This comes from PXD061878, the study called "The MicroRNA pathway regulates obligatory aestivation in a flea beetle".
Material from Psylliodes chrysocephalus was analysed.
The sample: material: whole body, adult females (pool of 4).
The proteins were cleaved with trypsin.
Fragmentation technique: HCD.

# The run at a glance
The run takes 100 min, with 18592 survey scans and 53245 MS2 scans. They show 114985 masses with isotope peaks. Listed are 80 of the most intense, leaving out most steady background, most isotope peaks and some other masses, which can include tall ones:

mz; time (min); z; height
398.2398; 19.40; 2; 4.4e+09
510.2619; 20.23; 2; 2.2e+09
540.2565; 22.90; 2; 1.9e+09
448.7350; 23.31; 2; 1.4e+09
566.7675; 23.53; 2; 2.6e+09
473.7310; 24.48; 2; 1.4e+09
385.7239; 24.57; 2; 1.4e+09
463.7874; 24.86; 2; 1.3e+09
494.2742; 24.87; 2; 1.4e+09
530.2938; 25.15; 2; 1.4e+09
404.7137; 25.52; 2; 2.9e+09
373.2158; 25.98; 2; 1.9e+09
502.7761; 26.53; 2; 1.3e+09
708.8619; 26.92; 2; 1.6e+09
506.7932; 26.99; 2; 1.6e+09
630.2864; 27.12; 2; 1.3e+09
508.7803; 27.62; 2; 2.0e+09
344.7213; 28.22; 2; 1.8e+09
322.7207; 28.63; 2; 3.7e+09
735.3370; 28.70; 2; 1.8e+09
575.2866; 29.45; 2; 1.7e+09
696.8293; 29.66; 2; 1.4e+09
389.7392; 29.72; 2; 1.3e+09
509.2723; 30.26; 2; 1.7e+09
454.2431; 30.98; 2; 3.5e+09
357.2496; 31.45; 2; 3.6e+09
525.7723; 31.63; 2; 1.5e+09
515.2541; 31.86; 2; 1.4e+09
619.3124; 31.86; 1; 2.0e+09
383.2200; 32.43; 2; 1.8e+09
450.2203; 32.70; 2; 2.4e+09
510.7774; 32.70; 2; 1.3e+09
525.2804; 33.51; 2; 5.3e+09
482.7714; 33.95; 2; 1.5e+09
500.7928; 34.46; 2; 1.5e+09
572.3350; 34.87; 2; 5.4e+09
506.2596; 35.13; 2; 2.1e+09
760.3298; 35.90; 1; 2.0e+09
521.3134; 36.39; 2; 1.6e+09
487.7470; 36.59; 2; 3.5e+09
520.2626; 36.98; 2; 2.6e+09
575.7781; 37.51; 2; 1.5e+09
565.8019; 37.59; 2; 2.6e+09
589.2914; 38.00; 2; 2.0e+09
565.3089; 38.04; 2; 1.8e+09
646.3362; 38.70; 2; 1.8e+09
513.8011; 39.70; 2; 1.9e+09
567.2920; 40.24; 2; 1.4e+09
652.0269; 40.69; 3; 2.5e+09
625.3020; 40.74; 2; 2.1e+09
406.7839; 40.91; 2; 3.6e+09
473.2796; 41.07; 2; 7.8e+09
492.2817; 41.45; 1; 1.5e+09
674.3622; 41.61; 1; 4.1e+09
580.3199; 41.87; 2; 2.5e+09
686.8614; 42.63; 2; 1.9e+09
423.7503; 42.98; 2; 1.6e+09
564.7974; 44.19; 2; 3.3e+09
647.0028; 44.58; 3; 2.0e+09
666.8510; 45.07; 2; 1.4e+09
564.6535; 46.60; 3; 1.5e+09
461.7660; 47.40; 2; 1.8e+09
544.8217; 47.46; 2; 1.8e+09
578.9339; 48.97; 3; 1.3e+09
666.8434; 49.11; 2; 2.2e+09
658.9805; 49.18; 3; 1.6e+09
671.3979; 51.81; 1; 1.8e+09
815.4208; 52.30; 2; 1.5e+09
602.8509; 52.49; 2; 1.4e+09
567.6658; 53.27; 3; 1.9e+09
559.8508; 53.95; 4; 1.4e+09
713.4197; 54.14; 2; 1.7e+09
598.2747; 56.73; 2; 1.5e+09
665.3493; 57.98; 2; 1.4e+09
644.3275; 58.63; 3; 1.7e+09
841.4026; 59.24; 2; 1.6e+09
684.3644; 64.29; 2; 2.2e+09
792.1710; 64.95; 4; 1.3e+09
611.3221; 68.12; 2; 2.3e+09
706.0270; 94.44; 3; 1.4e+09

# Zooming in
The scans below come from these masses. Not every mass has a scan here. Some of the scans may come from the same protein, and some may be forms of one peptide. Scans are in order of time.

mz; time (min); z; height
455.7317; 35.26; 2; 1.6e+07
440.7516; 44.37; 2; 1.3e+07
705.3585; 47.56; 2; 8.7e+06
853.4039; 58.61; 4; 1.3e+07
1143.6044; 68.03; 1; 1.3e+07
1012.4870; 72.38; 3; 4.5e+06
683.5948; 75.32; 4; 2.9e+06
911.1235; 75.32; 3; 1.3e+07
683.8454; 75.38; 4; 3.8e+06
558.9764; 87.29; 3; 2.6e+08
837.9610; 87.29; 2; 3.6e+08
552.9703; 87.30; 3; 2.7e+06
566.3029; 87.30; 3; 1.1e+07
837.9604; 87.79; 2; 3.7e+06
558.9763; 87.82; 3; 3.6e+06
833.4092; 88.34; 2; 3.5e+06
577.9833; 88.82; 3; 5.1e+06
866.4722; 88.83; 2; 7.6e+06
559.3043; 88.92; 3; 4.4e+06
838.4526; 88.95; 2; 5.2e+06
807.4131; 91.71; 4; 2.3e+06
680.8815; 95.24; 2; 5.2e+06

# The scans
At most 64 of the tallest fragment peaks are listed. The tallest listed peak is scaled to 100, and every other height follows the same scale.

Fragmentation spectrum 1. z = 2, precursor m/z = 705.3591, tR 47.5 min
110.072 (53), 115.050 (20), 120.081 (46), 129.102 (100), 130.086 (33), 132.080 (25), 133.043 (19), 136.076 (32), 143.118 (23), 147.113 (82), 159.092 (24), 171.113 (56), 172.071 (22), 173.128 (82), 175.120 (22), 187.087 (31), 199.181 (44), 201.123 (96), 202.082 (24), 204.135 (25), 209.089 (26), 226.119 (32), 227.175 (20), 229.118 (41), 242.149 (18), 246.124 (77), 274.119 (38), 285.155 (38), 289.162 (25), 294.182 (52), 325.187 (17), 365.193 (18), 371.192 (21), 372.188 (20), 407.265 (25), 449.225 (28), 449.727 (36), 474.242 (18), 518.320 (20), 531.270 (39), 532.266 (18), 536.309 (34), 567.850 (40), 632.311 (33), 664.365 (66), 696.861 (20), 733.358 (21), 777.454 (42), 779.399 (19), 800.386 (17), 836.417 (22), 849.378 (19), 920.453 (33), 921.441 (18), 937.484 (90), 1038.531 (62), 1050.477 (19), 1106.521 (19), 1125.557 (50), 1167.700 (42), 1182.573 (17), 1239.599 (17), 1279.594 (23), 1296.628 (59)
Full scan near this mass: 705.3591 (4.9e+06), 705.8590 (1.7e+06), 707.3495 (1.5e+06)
Assigned peaks:
y1	147.113
y2	294.182
y3	407.265
y4	536.309
y5	664.365
y6	777.454
y7	937.484
y8	1038.531
y9	1125.557
y10	1239.599
y11	1296.628
b2	171.113
b3	285.155
b4	372.188
y1-H2O	129.102
y1-NH3	130.086
y7-NH3	920.453
y11-NH3	1279.594
a2	143.118
internal-IQE	371.192
imm F	120.081
imm C(cam)	133.043
Suggested sequence: IGNSTC(cam)IQELFK - confident
Source protein: a variant or close relative of Tubulin beta chain (PSYICH_LOCUS1846, A0A9P0G355)

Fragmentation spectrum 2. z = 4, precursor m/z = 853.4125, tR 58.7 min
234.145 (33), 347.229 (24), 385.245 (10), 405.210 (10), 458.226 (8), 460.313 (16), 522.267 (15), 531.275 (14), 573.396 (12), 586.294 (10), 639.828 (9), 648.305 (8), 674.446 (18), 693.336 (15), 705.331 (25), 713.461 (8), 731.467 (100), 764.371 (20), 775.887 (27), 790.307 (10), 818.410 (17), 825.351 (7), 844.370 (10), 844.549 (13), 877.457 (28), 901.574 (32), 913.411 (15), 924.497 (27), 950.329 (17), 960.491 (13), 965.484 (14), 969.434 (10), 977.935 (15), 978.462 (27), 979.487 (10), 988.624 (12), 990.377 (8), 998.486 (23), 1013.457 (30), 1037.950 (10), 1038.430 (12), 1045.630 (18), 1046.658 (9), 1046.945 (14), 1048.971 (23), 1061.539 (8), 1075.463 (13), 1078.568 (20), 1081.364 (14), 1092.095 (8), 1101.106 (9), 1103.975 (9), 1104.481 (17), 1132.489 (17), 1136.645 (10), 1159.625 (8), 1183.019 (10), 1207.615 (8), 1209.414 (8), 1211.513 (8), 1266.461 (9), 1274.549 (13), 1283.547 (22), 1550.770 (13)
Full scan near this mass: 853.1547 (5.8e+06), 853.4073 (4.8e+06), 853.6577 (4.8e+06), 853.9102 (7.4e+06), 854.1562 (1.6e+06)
Assigned peaks:
y2	234.145
y3	347.229
y4	460.313
y5	573.396
y6	674.446
y7	731.467
y8	844.549
y9	901.574
y11	1045.630
y23 2+	1101.106
b4	458.226
b7	790.307
b8	950.329
b9	1081.364
b10	1209.414
b11	1266.461
b18 2+	1046.945
b19 2+	1075.463
b20 2+	1103.975
b21 2+	1132.489
b22 2+	1183.019
b23 2+	1211.513
b25 2+	1283.547
y7-H2O	713.461
y23-H2O 2+	1092.095
b18-H2O 2+	1037.950
b18-NH3 2+	1038.430
b25-H2O 2+	1274.549
internal-LGTL	385.245
b20 2+ M+1	1104.481
Suggested sequence: KEAEGC(cam)DC(cam)MQGFQLTHSLGGGTGSGLGTLLISK selected as M+1 - confident
Source protein: a variant or close relative of Tubulin beta chain (PSYICH_LOCUS1846, A0A9P0G355)

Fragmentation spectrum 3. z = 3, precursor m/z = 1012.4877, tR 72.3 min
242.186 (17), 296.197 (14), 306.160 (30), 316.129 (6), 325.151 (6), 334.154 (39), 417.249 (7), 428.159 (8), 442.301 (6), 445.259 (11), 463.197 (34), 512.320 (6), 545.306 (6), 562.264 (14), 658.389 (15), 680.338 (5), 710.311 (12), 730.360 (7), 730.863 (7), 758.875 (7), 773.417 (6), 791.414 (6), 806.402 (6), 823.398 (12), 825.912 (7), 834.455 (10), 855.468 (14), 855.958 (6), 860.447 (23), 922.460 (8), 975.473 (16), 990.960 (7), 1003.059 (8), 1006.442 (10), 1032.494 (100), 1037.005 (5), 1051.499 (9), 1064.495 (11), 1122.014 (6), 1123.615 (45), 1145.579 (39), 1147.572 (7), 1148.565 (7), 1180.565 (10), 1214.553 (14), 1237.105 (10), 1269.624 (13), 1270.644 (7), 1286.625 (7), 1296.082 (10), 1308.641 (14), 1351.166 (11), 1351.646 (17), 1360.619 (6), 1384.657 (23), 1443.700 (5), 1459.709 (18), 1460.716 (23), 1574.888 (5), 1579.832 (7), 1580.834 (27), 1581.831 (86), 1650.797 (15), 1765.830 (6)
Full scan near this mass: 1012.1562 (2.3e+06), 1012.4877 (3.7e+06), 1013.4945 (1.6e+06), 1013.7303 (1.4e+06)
Assigned peaks:
y3	417.249
y4	545.306
y5	658.389
y6	773.417
y7	860.447
y8	975.473
y9	1032.494
y10	1145.579
y11	1308.641
y15	1650.797
y15 2+	825.912
y16	1765.830
y19 2+	1037.005
y22 2+	1180.565
y23 2+	1237.105
y24 2+	1286.625
y25 2+	1351.166
b2	334.154
b3	463.197
b4	562.264
b11	1269.624
b12	1384.657
a2	306.160
internal-WE	316.129
Suggested sequence: FWEVISAEHGIDPSGTYIGDSDLQLER selected as M+1 - confident
Source protein: a variant or close relative of Tubulin beta chain (PSYICH_LOCUS1846, A0A9P0G355)

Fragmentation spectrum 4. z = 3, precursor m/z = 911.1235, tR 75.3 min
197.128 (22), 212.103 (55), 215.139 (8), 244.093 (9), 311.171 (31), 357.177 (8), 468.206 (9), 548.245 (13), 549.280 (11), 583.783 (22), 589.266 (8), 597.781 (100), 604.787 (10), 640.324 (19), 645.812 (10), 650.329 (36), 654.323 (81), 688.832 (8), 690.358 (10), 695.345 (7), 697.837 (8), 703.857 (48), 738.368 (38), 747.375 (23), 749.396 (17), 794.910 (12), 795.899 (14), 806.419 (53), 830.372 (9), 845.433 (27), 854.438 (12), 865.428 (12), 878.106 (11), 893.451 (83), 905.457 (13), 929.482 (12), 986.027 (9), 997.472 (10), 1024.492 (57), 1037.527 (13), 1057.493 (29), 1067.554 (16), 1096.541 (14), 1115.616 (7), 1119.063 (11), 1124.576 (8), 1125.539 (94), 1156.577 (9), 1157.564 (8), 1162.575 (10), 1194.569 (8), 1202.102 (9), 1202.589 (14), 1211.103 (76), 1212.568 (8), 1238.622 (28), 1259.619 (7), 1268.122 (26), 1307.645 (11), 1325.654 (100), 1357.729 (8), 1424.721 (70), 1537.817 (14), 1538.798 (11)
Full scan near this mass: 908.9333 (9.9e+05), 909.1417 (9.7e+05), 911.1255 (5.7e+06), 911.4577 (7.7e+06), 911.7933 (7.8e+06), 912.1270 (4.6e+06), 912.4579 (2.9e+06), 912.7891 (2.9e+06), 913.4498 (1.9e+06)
Assigned peaks:
y4	549.280
y5	650.329
y6	749.396
y7	806.419
y8	893.451
y9	1024.492
y10	1125.539
y11	1238.622
y12	1325.654
y13	1424.721
y14	1537.817
y19 2+	1037.527
y20 2+	1119.063
y21 2+	1162.575
y22 2+	1211.103
y23 2+	1268.122
y24 3+	878.106
b2	197.128
b3	311.171
b8	830.372
b10	1057.493
b11 2+	597.781
b12	1307.645
b12 2+	654.323
b13 2+	703.857
b14 2+	747.375
b16 2+	854.438
y22-H2O 2+	1202.102
y22-NH3 2+	1202.589
y23-NH3 2+	1259.619
b11-NH3 2+	589.266
b12-NH3 2+	645.812
b13-NH3 2+	695.345
b14-H2O 2+	738.368
b15-H2O 2+	794.910
b16-H2O 2+	845.433
precursor-NH3 3+	905.457
internal-PN	212.103
internal-LT	215.139
Suggested sequence: VPNPSYGDLNHLVSLTMSGVTTC(cam)LR - confident
Source protein: a variant or close relative of Tubulin beta chain (PSYICH_LOCUS1846, A0A9P0G355)

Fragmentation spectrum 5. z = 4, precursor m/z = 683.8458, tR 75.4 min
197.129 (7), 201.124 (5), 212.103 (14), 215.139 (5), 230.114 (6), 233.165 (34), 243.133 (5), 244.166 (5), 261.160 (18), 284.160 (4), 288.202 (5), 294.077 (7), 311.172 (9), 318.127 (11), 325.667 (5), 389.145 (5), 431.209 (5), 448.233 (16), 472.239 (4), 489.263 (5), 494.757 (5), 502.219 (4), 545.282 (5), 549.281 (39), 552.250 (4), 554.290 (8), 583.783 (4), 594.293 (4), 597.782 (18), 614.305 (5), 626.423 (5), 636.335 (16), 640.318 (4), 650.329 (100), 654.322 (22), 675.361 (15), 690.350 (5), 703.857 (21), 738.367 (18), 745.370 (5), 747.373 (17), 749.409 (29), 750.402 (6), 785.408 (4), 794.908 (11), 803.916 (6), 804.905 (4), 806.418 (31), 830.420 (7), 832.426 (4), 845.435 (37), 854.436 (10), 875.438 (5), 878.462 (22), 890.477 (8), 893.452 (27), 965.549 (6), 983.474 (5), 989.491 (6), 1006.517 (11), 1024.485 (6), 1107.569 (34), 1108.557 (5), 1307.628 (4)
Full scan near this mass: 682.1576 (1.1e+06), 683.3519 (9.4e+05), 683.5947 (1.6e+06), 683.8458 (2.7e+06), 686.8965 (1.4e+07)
Assigned peaks:
y2	288.202
y3	448.233
y4	549.281
y5	650.329
y5 2+	325.667
y7	806.418
y8	893.452
y9	1024.485
b2	197.129
b3	311.172
b11 2+	597.782
b12	1307.628
b12 2+	654.322
b13 2+	703.857
b14 2+	747.373
b15 2+	803.916
b16 2+	854.436
y3-NH3	431.209
y8-H2O	875.438
b14-H2O 2+	738.367
b15-H2O 2+	794.908
b16-H2O 2+	845.435
b19-NH3 2+	983.474
internal-SL	201.124
internal-PN	212.103
internal-LT	215.139
Suggested sequence: VPNPSYGDLNHLVSLTMSGVTTC(cam)LR selected as M+1 - confident
Source protein: a variant or close relative of Tubulin beta chain (PSYICH_LOCUS1846, A0A9P0G355)

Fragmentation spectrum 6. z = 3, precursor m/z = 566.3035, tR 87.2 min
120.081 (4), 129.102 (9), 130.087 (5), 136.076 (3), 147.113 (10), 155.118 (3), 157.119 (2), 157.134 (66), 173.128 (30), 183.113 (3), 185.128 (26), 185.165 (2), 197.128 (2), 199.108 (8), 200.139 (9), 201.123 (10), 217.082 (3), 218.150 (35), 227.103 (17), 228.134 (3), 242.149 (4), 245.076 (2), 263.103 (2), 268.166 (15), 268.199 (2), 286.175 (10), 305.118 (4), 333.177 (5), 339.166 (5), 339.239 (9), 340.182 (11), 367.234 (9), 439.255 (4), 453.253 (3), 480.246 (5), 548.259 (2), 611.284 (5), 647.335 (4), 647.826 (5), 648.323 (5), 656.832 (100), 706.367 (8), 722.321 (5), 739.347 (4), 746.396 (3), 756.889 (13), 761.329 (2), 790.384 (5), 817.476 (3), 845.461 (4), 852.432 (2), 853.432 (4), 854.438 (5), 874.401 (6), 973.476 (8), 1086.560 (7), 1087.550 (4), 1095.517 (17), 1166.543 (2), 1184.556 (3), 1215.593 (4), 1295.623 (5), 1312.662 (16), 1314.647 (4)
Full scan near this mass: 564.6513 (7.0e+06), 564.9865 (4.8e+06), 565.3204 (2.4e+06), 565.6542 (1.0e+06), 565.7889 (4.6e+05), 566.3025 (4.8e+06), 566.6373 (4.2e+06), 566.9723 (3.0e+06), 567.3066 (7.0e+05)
Assigned peaks:
y1	147.113
y2	218.150
y3	333.177
y4	480.246
y5	611.284
y6	739.347
y7	852.432
y10	1215.593
y11	1312.662
y11 2+	656.832
y12 2+	706.367
y13 2+	756.889
b2	185.128
b3	286.175
b7	746.396
b8	845.461
y1-H2O	129.102
y1-NH3	130.087
y2-H2O	200.139
y2-NH3	201.123
y6-NH3	722.321
y11-NH3	1295.623
y11-H2O 2+	647.826
y11-NH3 2+	648.323
b3-H2O	268.166
b4-H2O	367.234
a2	157.134
a8	817.476
internal-VP	197.128
internal-LQ	242.149
internal-FD	263.103
imm F	120.081
Suggested sequence: ALTVPELVLQMFDAK with a sodium ion in place of a proton (+21.982 Da) (unlocalised) - fairly confident
Source protein: a variant or close relative of Tubulin beta chain (PSYICH_LOCUS1846, A0A9P0G355)

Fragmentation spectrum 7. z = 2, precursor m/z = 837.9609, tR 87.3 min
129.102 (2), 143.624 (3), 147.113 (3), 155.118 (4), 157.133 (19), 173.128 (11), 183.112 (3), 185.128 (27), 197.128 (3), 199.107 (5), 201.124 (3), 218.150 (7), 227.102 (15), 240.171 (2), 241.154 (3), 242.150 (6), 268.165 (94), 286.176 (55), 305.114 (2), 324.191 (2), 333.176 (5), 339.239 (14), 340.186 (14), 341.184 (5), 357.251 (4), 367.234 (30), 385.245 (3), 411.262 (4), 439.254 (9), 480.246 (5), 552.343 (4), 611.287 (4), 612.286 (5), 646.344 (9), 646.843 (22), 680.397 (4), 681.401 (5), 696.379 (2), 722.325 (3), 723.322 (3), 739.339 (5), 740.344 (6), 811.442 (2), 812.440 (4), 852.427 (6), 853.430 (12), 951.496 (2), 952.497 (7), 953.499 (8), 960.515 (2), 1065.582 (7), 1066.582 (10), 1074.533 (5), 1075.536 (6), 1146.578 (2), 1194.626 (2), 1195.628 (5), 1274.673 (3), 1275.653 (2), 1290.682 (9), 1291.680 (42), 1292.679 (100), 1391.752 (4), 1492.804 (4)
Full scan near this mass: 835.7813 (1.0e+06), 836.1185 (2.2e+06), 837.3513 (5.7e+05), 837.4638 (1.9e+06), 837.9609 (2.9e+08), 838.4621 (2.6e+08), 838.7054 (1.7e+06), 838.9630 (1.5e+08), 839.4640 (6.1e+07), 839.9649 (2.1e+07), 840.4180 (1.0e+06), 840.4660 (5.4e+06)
Relative to scan 6, the neutral mass is about 21.98 Da lighter. Shared peaks include scan 6's b3, y1, y2, y3, y4, y5, y6 and y7. Shifted by that mass: scan 6's y11 to 1290.682.
Assigned peaks:
y1	147.113
y2	218.150
y3	333.176
y4	480.246
y5	611.287
y6	739.339
y7	852.427
y8	951.496
y11	1290.682
b2	185.128
b3	286.176
b4	385.245
y1-H2O	129.102
y2-NH3	201.124
y6-NH3	722.325
b3-H2O	268.165
b4-H2O	367.234
a2	157.133
a4	357.251
internal-VP	197.128
internal-PE-CO	199.107
internal-PE	227.102
internal-LQ	242.150
internal-PEL	340.186
internal-LTVP	411.262
internal-VPEL	439.254
internal-PELVL	552.343
internal-PELVLQ	680.397
Suggested sequence: ALTVPELVLQMFDAK - confident
Source protein: a variant or close relative of Tubulin beta chain (PSYICH_LOCUS1846, A0A9P0G355)

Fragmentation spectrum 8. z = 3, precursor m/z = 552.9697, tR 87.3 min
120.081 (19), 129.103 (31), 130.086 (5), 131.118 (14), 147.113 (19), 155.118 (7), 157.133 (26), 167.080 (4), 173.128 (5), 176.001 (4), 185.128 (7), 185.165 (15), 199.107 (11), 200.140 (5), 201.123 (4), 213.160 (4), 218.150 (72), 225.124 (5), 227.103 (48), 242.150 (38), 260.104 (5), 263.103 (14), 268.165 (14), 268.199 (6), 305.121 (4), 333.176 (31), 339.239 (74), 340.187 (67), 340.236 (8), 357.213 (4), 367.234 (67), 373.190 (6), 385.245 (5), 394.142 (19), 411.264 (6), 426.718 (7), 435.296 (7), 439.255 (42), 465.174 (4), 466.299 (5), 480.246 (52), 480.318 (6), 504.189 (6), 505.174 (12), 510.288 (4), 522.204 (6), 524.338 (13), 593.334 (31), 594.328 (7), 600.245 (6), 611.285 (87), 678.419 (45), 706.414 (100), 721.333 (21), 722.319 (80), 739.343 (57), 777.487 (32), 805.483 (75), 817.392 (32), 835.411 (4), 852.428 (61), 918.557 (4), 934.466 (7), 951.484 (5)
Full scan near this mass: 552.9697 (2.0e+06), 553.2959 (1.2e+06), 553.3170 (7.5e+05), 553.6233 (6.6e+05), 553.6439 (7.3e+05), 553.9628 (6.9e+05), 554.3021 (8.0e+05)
Compared with scan 7, the neutral mass is about 18.02 Da lighter. Shared peaks include that scan's b4, y1, y2, y3, y4, y5, y6 and y7.
Assigned peaks:
y1	147.113
y2	218.150
y3	333.176
y4	480.246
y5	611.285
y6	739.343
y7	852.428
y7 2+	426.718
b2	185.128
b4	385.245
b6	593.334
b7	706.414
b8	805.483
b9	918.557
y1-H2O	129.103
y1-NH3	130.086
y2-H2O	200.140
y2-NH3	201.123
y6-H2O	721.333
y6-NH3	722.319
y7-NH3	835.411
y8-NH3	934.466
b3-H2O	268.165
b4-H2O	367.234
a2	157.133
a7	678.419
a8	777.487
internal-LV-CO	185.165
internal-LV	213.160
internal-E(-h2o)L	225.124
internal-LQ	242.150
internal-FD	263.103
internal-LQM	373.190
internal-MFD	394.142
internal-QMFD	522.204
imm F	120.081
Suggested sequence: ALTVPE(-h2o)LVLQMFDAK - tentative; ALT(-h2o)VPELVLQMFDAK - doubtful
Too few site-determining ions to place the modification firmly.
Source protein: a variant or close relative of Tubulin beta chain (PSYICH_LOCUS1846, A0A9P0G355)

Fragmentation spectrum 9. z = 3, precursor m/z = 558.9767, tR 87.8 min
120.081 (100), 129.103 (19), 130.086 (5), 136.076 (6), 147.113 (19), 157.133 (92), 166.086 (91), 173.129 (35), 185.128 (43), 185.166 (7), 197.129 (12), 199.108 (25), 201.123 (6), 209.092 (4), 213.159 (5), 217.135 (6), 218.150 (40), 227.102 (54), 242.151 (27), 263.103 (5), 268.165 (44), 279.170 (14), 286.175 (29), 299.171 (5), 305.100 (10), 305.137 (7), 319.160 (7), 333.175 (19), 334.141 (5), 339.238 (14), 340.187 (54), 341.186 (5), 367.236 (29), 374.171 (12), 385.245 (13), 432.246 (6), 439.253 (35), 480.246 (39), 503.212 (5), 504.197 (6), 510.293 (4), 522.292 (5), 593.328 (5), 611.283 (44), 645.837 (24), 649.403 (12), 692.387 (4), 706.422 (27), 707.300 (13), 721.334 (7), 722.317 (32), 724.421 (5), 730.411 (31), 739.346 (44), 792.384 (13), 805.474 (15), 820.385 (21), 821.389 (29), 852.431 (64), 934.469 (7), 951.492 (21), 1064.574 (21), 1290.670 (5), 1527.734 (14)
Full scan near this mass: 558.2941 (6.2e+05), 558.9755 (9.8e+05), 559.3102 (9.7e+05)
Same neutral mass as scan 7, at another charge. The peaks in common include scan 7's y2, y3, y4, y5, y6, y7, y8 and y11.
Assigned peaks:
y1	147.113
y2	218.150
y3	333.175
y4	480.246
y5	611.283
y6	739.346
y7	852.431
y8	951.492
y9	1064.574
y11	1290.670
y11 2+	645.837
b2	185.128
b3	286.175
b4	385.245
b7	724.421
y1-H2O	129.103
y1-NH3	130.086
y2-NH3	201.123
y6-H2O	721.334
y6-NH3	722.317
y8-NH3	934.469
b3-H2O	268.165
b4-H2O	367.236
b6-H2O	593.328
b7-H2O	706.422
b8-H2O	805.474
a2	157.133
internal-LV-CO	185.166
internal-VP	197.129
internal-PE-CO	199.108
internal-PE-H2O	209.092
internal-LV	213.159
internal-PE	227.102
internal-LQ	242.151
internal-FD	263.103
internal-PEL	340.187
internal-VPEL	439.253
imm F	120.081
Suggested sequence: ALTVPELVLQMFDAK - confident
Source protein: a variant or close relative of Tubulin beta chain (PSYICH_LOCUS1846, A0A9P0G355)

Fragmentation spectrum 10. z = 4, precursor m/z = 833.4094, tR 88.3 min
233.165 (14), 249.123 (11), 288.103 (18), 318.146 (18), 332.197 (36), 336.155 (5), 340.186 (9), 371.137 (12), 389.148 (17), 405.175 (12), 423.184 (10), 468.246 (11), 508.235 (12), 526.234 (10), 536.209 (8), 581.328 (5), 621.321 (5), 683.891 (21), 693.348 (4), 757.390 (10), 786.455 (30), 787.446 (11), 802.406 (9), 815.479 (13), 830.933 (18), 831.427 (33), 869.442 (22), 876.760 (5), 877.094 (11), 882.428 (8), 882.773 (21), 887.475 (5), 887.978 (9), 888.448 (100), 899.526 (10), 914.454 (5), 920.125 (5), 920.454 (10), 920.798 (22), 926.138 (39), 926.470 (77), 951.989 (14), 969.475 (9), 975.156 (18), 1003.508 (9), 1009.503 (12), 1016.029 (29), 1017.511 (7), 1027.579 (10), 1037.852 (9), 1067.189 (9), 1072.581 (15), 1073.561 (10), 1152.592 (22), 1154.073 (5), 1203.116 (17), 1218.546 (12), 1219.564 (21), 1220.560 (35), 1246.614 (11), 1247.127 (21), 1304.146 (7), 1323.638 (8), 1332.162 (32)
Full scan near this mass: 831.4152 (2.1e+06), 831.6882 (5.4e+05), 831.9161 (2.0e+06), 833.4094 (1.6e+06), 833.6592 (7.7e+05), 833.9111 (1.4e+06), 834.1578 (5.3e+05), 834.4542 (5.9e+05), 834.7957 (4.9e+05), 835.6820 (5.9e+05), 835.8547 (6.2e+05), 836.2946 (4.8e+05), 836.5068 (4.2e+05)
Assigned peaks:
y11 2+	693.348
y12 2+	757.390
y13 2+	830.933
y14 2+	887.475
y15 2+	951.989
y16 2+	1016.029
y17 2+	1072.581
y18 2+	1152.592
y19 2+	1203.116
y19 3+	802.406
y20 2+	1246.614
y20 3+	831.427
y21 3+	869.442
y22 2+	1332.162
y22 3+	888.448
y23 3+	926.138
y24 3+	975.156
y26 3+	1037.852
y7-H2O	882.428
y22-NH3 2+	1323.638
b3-H2O	288.103
b4-H2O	389.148
b5-H2O	536.209
internal-TF	249.123
internal-STF-H2O	318.146
internal-STF	336.155
internal-EQF	405.175
internal-SSTF	423.184
y14 2+ M+1	887.978
y23 3+ M+1	926.470
Suggested sequence: MSSTFIGNSTC(cam)IQELFKRISEQFTAMFR selected as M+1 - confident
Source protein: a variant or close relative of Tubulin beta chain (PSYICH_LOCUS1846, A0A9P0G355)

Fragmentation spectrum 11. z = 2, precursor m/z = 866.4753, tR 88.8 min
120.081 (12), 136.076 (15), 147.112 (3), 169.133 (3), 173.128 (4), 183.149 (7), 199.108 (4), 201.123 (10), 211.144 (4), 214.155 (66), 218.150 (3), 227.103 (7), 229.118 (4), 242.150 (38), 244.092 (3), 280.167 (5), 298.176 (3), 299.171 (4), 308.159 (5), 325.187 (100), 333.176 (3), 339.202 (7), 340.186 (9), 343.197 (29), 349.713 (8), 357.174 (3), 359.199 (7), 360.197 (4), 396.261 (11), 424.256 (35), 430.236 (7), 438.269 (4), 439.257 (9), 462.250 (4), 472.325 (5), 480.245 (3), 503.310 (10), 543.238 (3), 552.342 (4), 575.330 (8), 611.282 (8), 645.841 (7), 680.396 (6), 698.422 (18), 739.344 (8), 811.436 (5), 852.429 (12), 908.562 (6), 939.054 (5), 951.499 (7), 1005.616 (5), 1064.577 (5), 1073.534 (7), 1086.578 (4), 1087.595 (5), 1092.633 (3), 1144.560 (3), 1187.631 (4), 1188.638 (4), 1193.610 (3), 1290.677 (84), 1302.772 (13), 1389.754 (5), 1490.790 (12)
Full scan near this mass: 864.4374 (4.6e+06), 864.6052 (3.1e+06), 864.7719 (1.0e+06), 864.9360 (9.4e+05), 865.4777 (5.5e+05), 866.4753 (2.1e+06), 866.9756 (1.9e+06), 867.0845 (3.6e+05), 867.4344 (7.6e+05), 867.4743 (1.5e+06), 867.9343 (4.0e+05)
Compared with scan 9, this peptide measures about 57.03 Da heavier. Recurring here: scan 9's y4, y5, y6, y7, y8, y9, y11 and y11 2+. Shifted by that mass: scan 9's b2 to 242.150, b3 to 343.197.
Assigned peaks:
y1	147.112
y2	218.150
y3	333.176
y4	480.245
y5	611.282
y6	739.344
y7	852.429
y8	951.499
y9	1064.577
y10	1193.610
y11	1290.677
y11 2+	645.841
y12	1389.754
y13	1490.790
b2	242.150
b3	343.197
y2-NH3	201.123
b3-H2O	325.187
b4-H2O	424.256
a2	214.155
internal-PE-CO	199.108
internal-PE	227.103
internal-TVP-H2O	280.167
internal-TVP	298.176
internal-PEL	340.186
internal-VPEL	439.257
internal-PELVL	552.342
internal-PELVLQ	680.396
imm F	120.081
Suggested sequence: (cam)-ALTVPELVLQMFDAK - leaning
Source protein: a variant or close relative of Tubulin beta chain (PSYICH_LOCUS1846, A0A9P0G355), if the peptide is right

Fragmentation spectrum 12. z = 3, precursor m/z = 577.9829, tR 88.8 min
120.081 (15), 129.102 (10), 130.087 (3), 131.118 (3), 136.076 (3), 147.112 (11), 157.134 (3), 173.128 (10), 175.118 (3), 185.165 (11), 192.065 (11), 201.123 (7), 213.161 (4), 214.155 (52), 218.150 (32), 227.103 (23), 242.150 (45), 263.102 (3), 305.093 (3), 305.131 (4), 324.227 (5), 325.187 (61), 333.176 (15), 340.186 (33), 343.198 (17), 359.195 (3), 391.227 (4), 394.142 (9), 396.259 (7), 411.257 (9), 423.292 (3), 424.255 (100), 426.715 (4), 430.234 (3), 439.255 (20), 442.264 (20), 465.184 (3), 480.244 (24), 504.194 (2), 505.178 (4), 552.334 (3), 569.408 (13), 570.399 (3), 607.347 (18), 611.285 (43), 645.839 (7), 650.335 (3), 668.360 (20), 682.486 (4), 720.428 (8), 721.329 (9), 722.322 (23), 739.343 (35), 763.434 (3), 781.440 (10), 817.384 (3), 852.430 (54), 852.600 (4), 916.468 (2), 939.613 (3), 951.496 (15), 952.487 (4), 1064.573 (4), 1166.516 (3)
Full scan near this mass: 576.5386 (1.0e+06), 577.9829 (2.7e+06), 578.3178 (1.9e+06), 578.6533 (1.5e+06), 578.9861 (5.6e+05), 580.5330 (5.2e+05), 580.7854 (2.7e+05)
Compared with scan 9, the neutral mass is about 57.02 Da heavier. Shared peaks include that scan's y3, y4, y5, y6, y7, y8, y9 and y11 2+. Shifted by that mass: that scan's b2 to 242.150, b3 to 343.198, b4 to 442.264, b7 to 781.440.
Assigned peaks:
y1	147.112
y2	218.150
y3	333.176
y4	480.244
y5	611.285
y6	739.343
y7	852.430
y7 2+	426.715
y8	951.496
y9	1064.573
y11 2+	645.839
b2	242.150
b3	343.198
b4	442.264
b6	668.360
b7	781.440
y1-H2O	129.102
y1-NH3	130.087
y2-NH3	201.123
y6-H2O	721.329
y6-NH3	722.322
b3-H2O	325.187
b4-H2O	424.255
b7-H2O	763.434
a2	214.155
internal-LV-CO	185.165
internal-LV	213.161
internal-PE	227.103
internal-FD	263.102
internal-PEL	340.186
internal-MFD	394.142
internal-LTVP	411.257
internal-VPEL	439.255
internal-PELVL	552.334
imm F	120.081
Suggested sequence: (cam)-ALTVPELVLQMFDAK - leaning
Source protein: a variant or close relative of Tubulin beta chain (PSYICH_LOCUS1846, A0A9P0G355), if the peptide is right

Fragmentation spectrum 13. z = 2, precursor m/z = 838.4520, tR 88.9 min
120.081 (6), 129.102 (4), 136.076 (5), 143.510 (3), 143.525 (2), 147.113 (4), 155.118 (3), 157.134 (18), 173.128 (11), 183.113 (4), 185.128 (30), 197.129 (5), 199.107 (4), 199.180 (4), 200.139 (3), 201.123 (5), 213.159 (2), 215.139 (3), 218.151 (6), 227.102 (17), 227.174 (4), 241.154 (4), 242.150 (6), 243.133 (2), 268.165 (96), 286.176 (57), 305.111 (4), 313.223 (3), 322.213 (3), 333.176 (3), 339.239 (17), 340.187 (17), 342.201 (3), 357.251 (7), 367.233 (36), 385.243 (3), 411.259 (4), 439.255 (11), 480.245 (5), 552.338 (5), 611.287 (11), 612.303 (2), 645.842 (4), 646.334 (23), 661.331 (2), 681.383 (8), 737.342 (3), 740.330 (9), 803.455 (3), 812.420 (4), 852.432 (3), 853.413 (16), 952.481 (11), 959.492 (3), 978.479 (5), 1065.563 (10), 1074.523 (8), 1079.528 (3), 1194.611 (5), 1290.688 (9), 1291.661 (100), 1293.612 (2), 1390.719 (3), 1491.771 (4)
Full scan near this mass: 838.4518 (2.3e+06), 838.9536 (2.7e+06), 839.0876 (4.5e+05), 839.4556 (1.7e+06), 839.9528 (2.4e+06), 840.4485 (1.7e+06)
Relative to scan 9, the neutral mass is about 0.98 Da heavier. The peaks in common include scan 9's b2, b3, b4, y1, y2, y3, y4 and y5. Moved by the same mass: scan 9's y6 to 740.330, y7 to 853.413, y8 to 952.481, y9 to 1065.563, y11 to 1291.661.
Assigned peaks:
y1	147.113
y2	218.151
y3	333.176
y4	480.245
y5	611.287
y6	740.330
y7	853.413
y8	952.481
y9	1065.563
y10	1194.611
y11	1291.661
y11 2+	646.334
y12	1390.719
y13	1491.771
b2	185.128
b3	286.176
b4	385.243
y1-H2O	129.102
y2-H2O	200.139
y2-NH3	201.123
b3-H2O	268.165
b4-H2O	367.233
a2	157.134
a4	357.251
internal-VP	197.129
internal-PE-CO	199.107
internal-LV	213.159
internal-LT	215.139
internal-PE	227.102
internal-EL	243.133
internal-PEL	340.187
internal-ELV	342.201
internal-LTVP	411.259
internal-VPEL	439.255
internal-PELVL	552.338
internal-PELVLQ(deam)	681.383
imm F	120.081
Suggested sequence: ALTVPELVLQ(deam)MFDAK - confident
Source protein: a variant or close relative of Tubulin beta chain (PSYICH_LOCUS1846, A0A9P0G355)

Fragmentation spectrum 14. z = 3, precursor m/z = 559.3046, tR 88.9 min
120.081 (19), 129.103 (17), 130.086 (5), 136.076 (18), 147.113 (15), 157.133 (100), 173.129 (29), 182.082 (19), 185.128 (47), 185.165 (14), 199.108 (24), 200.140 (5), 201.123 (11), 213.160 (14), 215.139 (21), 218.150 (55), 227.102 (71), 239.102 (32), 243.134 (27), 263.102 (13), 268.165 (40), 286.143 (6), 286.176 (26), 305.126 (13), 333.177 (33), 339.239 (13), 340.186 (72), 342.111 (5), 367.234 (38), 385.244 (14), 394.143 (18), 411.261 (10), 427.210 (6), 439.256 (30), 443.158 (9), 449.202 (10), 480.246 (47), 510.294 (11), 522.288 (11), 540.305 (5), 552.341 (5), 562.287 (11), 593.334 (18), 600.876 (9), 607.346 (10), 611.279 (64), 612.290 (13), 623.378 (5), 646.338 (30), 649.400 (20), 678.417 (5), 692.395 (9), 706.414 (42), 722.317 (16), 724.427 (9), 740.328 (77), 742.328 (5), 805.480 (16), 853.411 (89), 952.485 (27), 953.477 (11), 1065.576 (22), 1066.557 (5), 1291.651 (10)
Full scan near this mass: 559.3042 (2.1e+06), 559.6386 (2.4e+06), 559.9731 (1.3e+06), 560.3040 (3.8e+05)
The same neutral mass as scan 13, at another charge and at about the same time. Recurring here: that scan's y2, y3, y4, y6, y7, y8, y11 and y11 2+.
Assigned peaks:
y1	147.113
y2	218.150
y3	333.177
y4	480.246
y6	740.328
y7	853.411
y7 2+	427.210
y8	952.485
y11	1291.651
y11 2+	646.338
b2	185.128
b3	286.176
b4	385.244
b7	724.427
y1-H2O	129.103
y1-NH3	130.086
y2-H2O	200.140
y2-NH3	201.123
y6-H2O	722.317
b3-H2O	268.165
b4-H2O	367.234
b6-H2O	593.334
b7-H2O	706.414
b8-H2O	805.480
a2	157.133
internal-LV-CO	185.165
internal-PE-CO	199.108
internal-LV	213.160
internal-LT	215.139
internal-PE	227.102
internal-EL	243.134
internal-FD	263.102
internal-PEL	340.186
internal-MFD	394.143
internal-LTVP	411.261
internal-VPEL	439.256
internal-PELVL	552.341
imm F	120.081
Suggested sequence: ALTVPELVLQ(deam)MFDAK - confident
Source protein: a variant or close relative of Tubulin beta chain (PSYICH_LOCUS1846, A0A9P0G355)

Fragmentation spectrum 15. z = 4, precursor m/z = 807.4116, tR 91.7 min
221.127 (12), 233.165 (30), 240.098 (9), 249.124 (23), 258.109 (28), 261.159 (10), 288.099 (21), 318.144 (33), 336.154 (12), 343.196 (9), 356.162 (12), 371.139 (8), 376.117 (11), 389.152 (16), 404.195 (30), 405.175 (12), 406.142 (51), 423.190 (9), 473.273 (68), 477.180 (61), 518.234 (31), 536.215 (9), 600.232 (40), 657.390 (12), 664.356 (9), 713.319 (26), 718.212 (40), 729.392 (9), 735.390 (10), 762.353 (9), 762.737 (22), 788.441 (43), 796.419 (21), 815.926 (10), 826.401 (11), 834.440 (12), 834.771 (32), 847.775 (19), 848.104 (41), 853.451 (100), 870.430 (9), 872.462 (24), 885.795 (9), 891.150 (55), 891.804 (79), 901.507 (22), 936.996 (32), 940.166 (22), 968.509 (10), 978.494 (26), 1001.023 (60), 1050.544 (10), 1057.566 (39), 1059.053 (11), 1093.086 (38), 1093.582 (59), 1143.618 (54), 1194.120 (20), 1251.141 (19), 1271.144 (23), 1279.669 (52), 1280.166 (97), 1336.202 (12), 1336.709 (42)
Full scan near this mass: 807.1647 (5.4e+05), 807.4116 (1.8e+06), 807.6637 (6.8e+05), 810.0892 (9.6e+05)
Assigned peaks:
y7	870.430
y13 2+	815.926
y14 2+	872.462
y15 2+	936.996
y16 2+	1001.023
y17 2+	1057.566
y18 2+	1093.086
y19 2+	1143.618
y19 3+	762.737
y20 2+	1194.120
y20 3+	796.419
y21 2+	1251.141
y21 3+	834.440
y22 2+	1279.669
y22 3+	853.451
y23 2+	1336.202
y23 3+	891.150
y24 3+	940.166
y22-NH3 2+	1271.144
b3-H2O	288.099
b4-H2O	389.152
b5-H2O	536.215
internal-STF-H2O	318.144
internal-STF	336.154
internal-EQF	405.175
internal-SSTF	423.190
y21 3+ M+1	834.771
y18 2+ M+1	1093.582
y22 2+ M+1	1280.166
y23 2+ M+1	1336.709
Suggested sequence: MSSTFIGNTTAIQELFKRISEQFAAMFR selected as M+2 - fairly confident
Source protein: a variant or close relative of Tubulin beta chain (PSYICH_LOCUS1846, A0A9P0G355)

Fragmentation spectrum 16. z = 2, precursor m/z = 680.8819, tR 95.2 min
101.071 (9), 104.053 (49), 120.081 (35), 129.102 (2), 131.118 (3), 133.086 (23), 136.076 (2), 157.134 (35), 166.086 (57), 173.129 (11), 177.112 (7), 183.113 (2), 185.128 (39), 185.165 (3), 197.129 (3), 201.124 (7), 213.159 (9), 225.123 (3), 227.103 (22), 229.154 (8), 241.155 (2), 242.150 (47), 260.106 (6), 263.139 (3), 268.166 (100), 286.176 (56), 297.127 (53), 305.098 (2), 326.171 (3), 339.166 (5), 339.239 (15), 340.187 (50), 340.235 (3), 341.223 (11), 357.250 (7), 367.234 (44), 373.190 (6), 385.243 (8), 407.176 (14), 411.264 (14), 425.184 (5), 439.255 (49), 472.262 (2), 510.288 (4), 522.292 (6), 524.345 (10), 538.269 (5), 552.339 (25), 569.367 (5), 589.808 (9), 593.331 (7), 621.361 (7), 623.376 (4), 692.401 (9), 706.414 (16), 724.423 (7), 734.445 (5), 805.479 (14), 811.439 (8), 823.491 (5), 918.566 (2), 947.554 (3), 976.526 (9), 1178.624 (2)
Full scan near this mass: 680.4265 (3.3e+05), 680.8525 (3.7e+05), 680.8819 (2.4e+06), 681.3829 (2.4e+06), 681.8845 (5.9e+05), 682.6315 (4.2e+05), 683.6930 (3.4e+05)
Relative to scan 7, the neutral mass is about 314.16 Da lighter. The peaks in common include that scan's b2, b3 and b4. Moved by the same mass: scan 7's y4 to 166.086 (y1 here), y5 to 297.127 (y2 here), y6 to 425.184 (y3 here), y7 to 538.269 (y4 here).
Assigned peaks:
y1	166.086
y2	297.127
y3	425.184
y4	538.269
b2	185.128
b3	286.176
b4	385.243
b7	724.423
b8	823.491
y3-H2O	407.176
b3-H2O	268.166
b4-H2O	367.234
b6-H2O	593.331
b7-H2O	706.414
b8-H2O	805.479
b9-H2O	918.566
a2	157.134
a4	357.250
internal-TV-CO	173.129
internal-TV-H2O	183.113
internal-LV-CO	185.165
internal-VP	197.129
internal-TV	201.124
internal-LV	213.159
internal-PE	227.103
internal-LQ	242.150
internal-QM	260.106
internal-VPE	326.171
internal-PEL	340.187
internal-LQM	373.190
internal-VPEL	439.255
internal-VLQM	472.262
internal-PELVL	552.339
imm Q	101.071
imm M	104.053
imm F	120.081
Suggested sequence: ALTVPELVLQMF - confident
Source protein: a variant or close relative of Tubulin beta chain (PSYICH_LOCUS1846, A0A9P0G355)

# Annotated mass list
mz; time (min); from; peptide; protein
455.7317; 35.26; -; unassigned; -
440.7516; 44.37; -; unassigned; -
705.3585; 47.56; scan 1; IGNSTC(cam)IQELFK; a variant or close relative of Tubulin beta chain (A0A9P0G355)
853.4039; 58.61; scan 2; KEAEGC(cam)DC(cam)MQGFQLTHSLGGGTGSGLGTLLISK selected as M+1; a variant or close relative of Tubulin beta chain (A0A9P0G355)
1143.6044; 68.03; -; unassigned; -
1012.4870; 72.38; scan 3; FWEVISAEHGIDPSGTYIGDSDLQLER selected as M+1; a variant or close relative of Tubulin beta chain (A0A9P0G355)
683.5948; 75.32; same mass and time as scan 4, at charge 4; VPNPSYGDLNHLVSLTMSGVTTC(cam)LR; a variant or close relative of Tubulin beta chain (A0A9P0G355)
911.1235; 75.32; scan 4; VPNPSYGDLNHLVSLTMSGVTTC(cam)LR; a variant or close relative of Tubulin beta chain (A0A9P0G355)
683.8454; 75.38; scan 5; VPNPSYGDLNHLVSLTMSGVTTC(cam)LR selected as M+1; a variant or close relative of Tubulin beta chain (A0A9P0G355)
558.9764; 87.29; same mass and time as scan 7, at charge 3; ALTVPELVLQMFDAK; a variant or close relative of Tubulin beta chain (A0A9P0G355)
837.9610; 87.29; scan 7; ALTVPELVLQMFDAK; a variant or close relative of Tubulin beta chain (A0A9P0G355)
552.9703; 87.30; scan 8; ALTVPE(-h2o)LVLQMFDAK (site uncertain); a variant or close relative of Tubulin beta chain (A0A9P0G355)
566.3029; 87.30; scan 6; ALTVPELVLQMFDAK + a sodium ion in place of a proton (+21.982 Da) (site open); a variant or close relative of Tubulin beta chain (A0A9P0G355)
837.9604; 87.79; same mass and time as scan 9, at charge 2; ALTVPELVLQMFDAK; a variant or close relative of Tubulin beta chain (A0A9P0G355)
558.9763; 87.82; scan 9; ALTVPELVLQMFDAK; a variant or close relative of Tubulin beta chain (A0A9P0G355)
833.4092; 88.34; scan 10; MSSTFIGNSTC(cam)IQELFKRISEQFTAMFR selected as M+1; a variant or close relative of Tubulin beta chain (A0A9P0G355)
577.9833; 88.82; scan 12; (cam)-ALTVPELVLQMFDAK (uncertain); a variant or close relative of Tubulin beta chain (A0A9P0G355), if the peptide is right
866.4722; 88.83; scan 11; (cam)-ALTVPELVLQMFDAK (uncertain); a variant or close relative of Tubulin beta chain (A0A9P0G355), if the peptide is right
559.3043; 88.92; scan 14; ALTVPELVLQ(deam)MFDAK; a variant or close relative of Tubulin beta chain (A0A9P0G355)
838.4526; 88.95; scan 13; ALTVPELVLQ(deam)MFDAK; a variant or close relative of Tubulin beta chain (A0A9P0G355)
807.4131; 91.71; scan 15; MSSTFIGNTTAIQELFKRISEQFAAMFR selected as M+2; a variant or close relative of Tubulin beta chain (A0A9P0G355)
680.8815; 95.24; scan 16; ALTVPELVLQMF; a variant or close relative of Tubulin beta chain (A0A9P0G355)

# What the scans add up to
- Scans 1, 2, 3, 4, 5, 6, 7, 8, 9, 10, 13, 14, 15 and 16: 8 peptides of Tubulin beta chain (PSYICH_LOCUS1846, A0A9P0G355) or of its close relatives. Scans 11 and 12 may belong here too.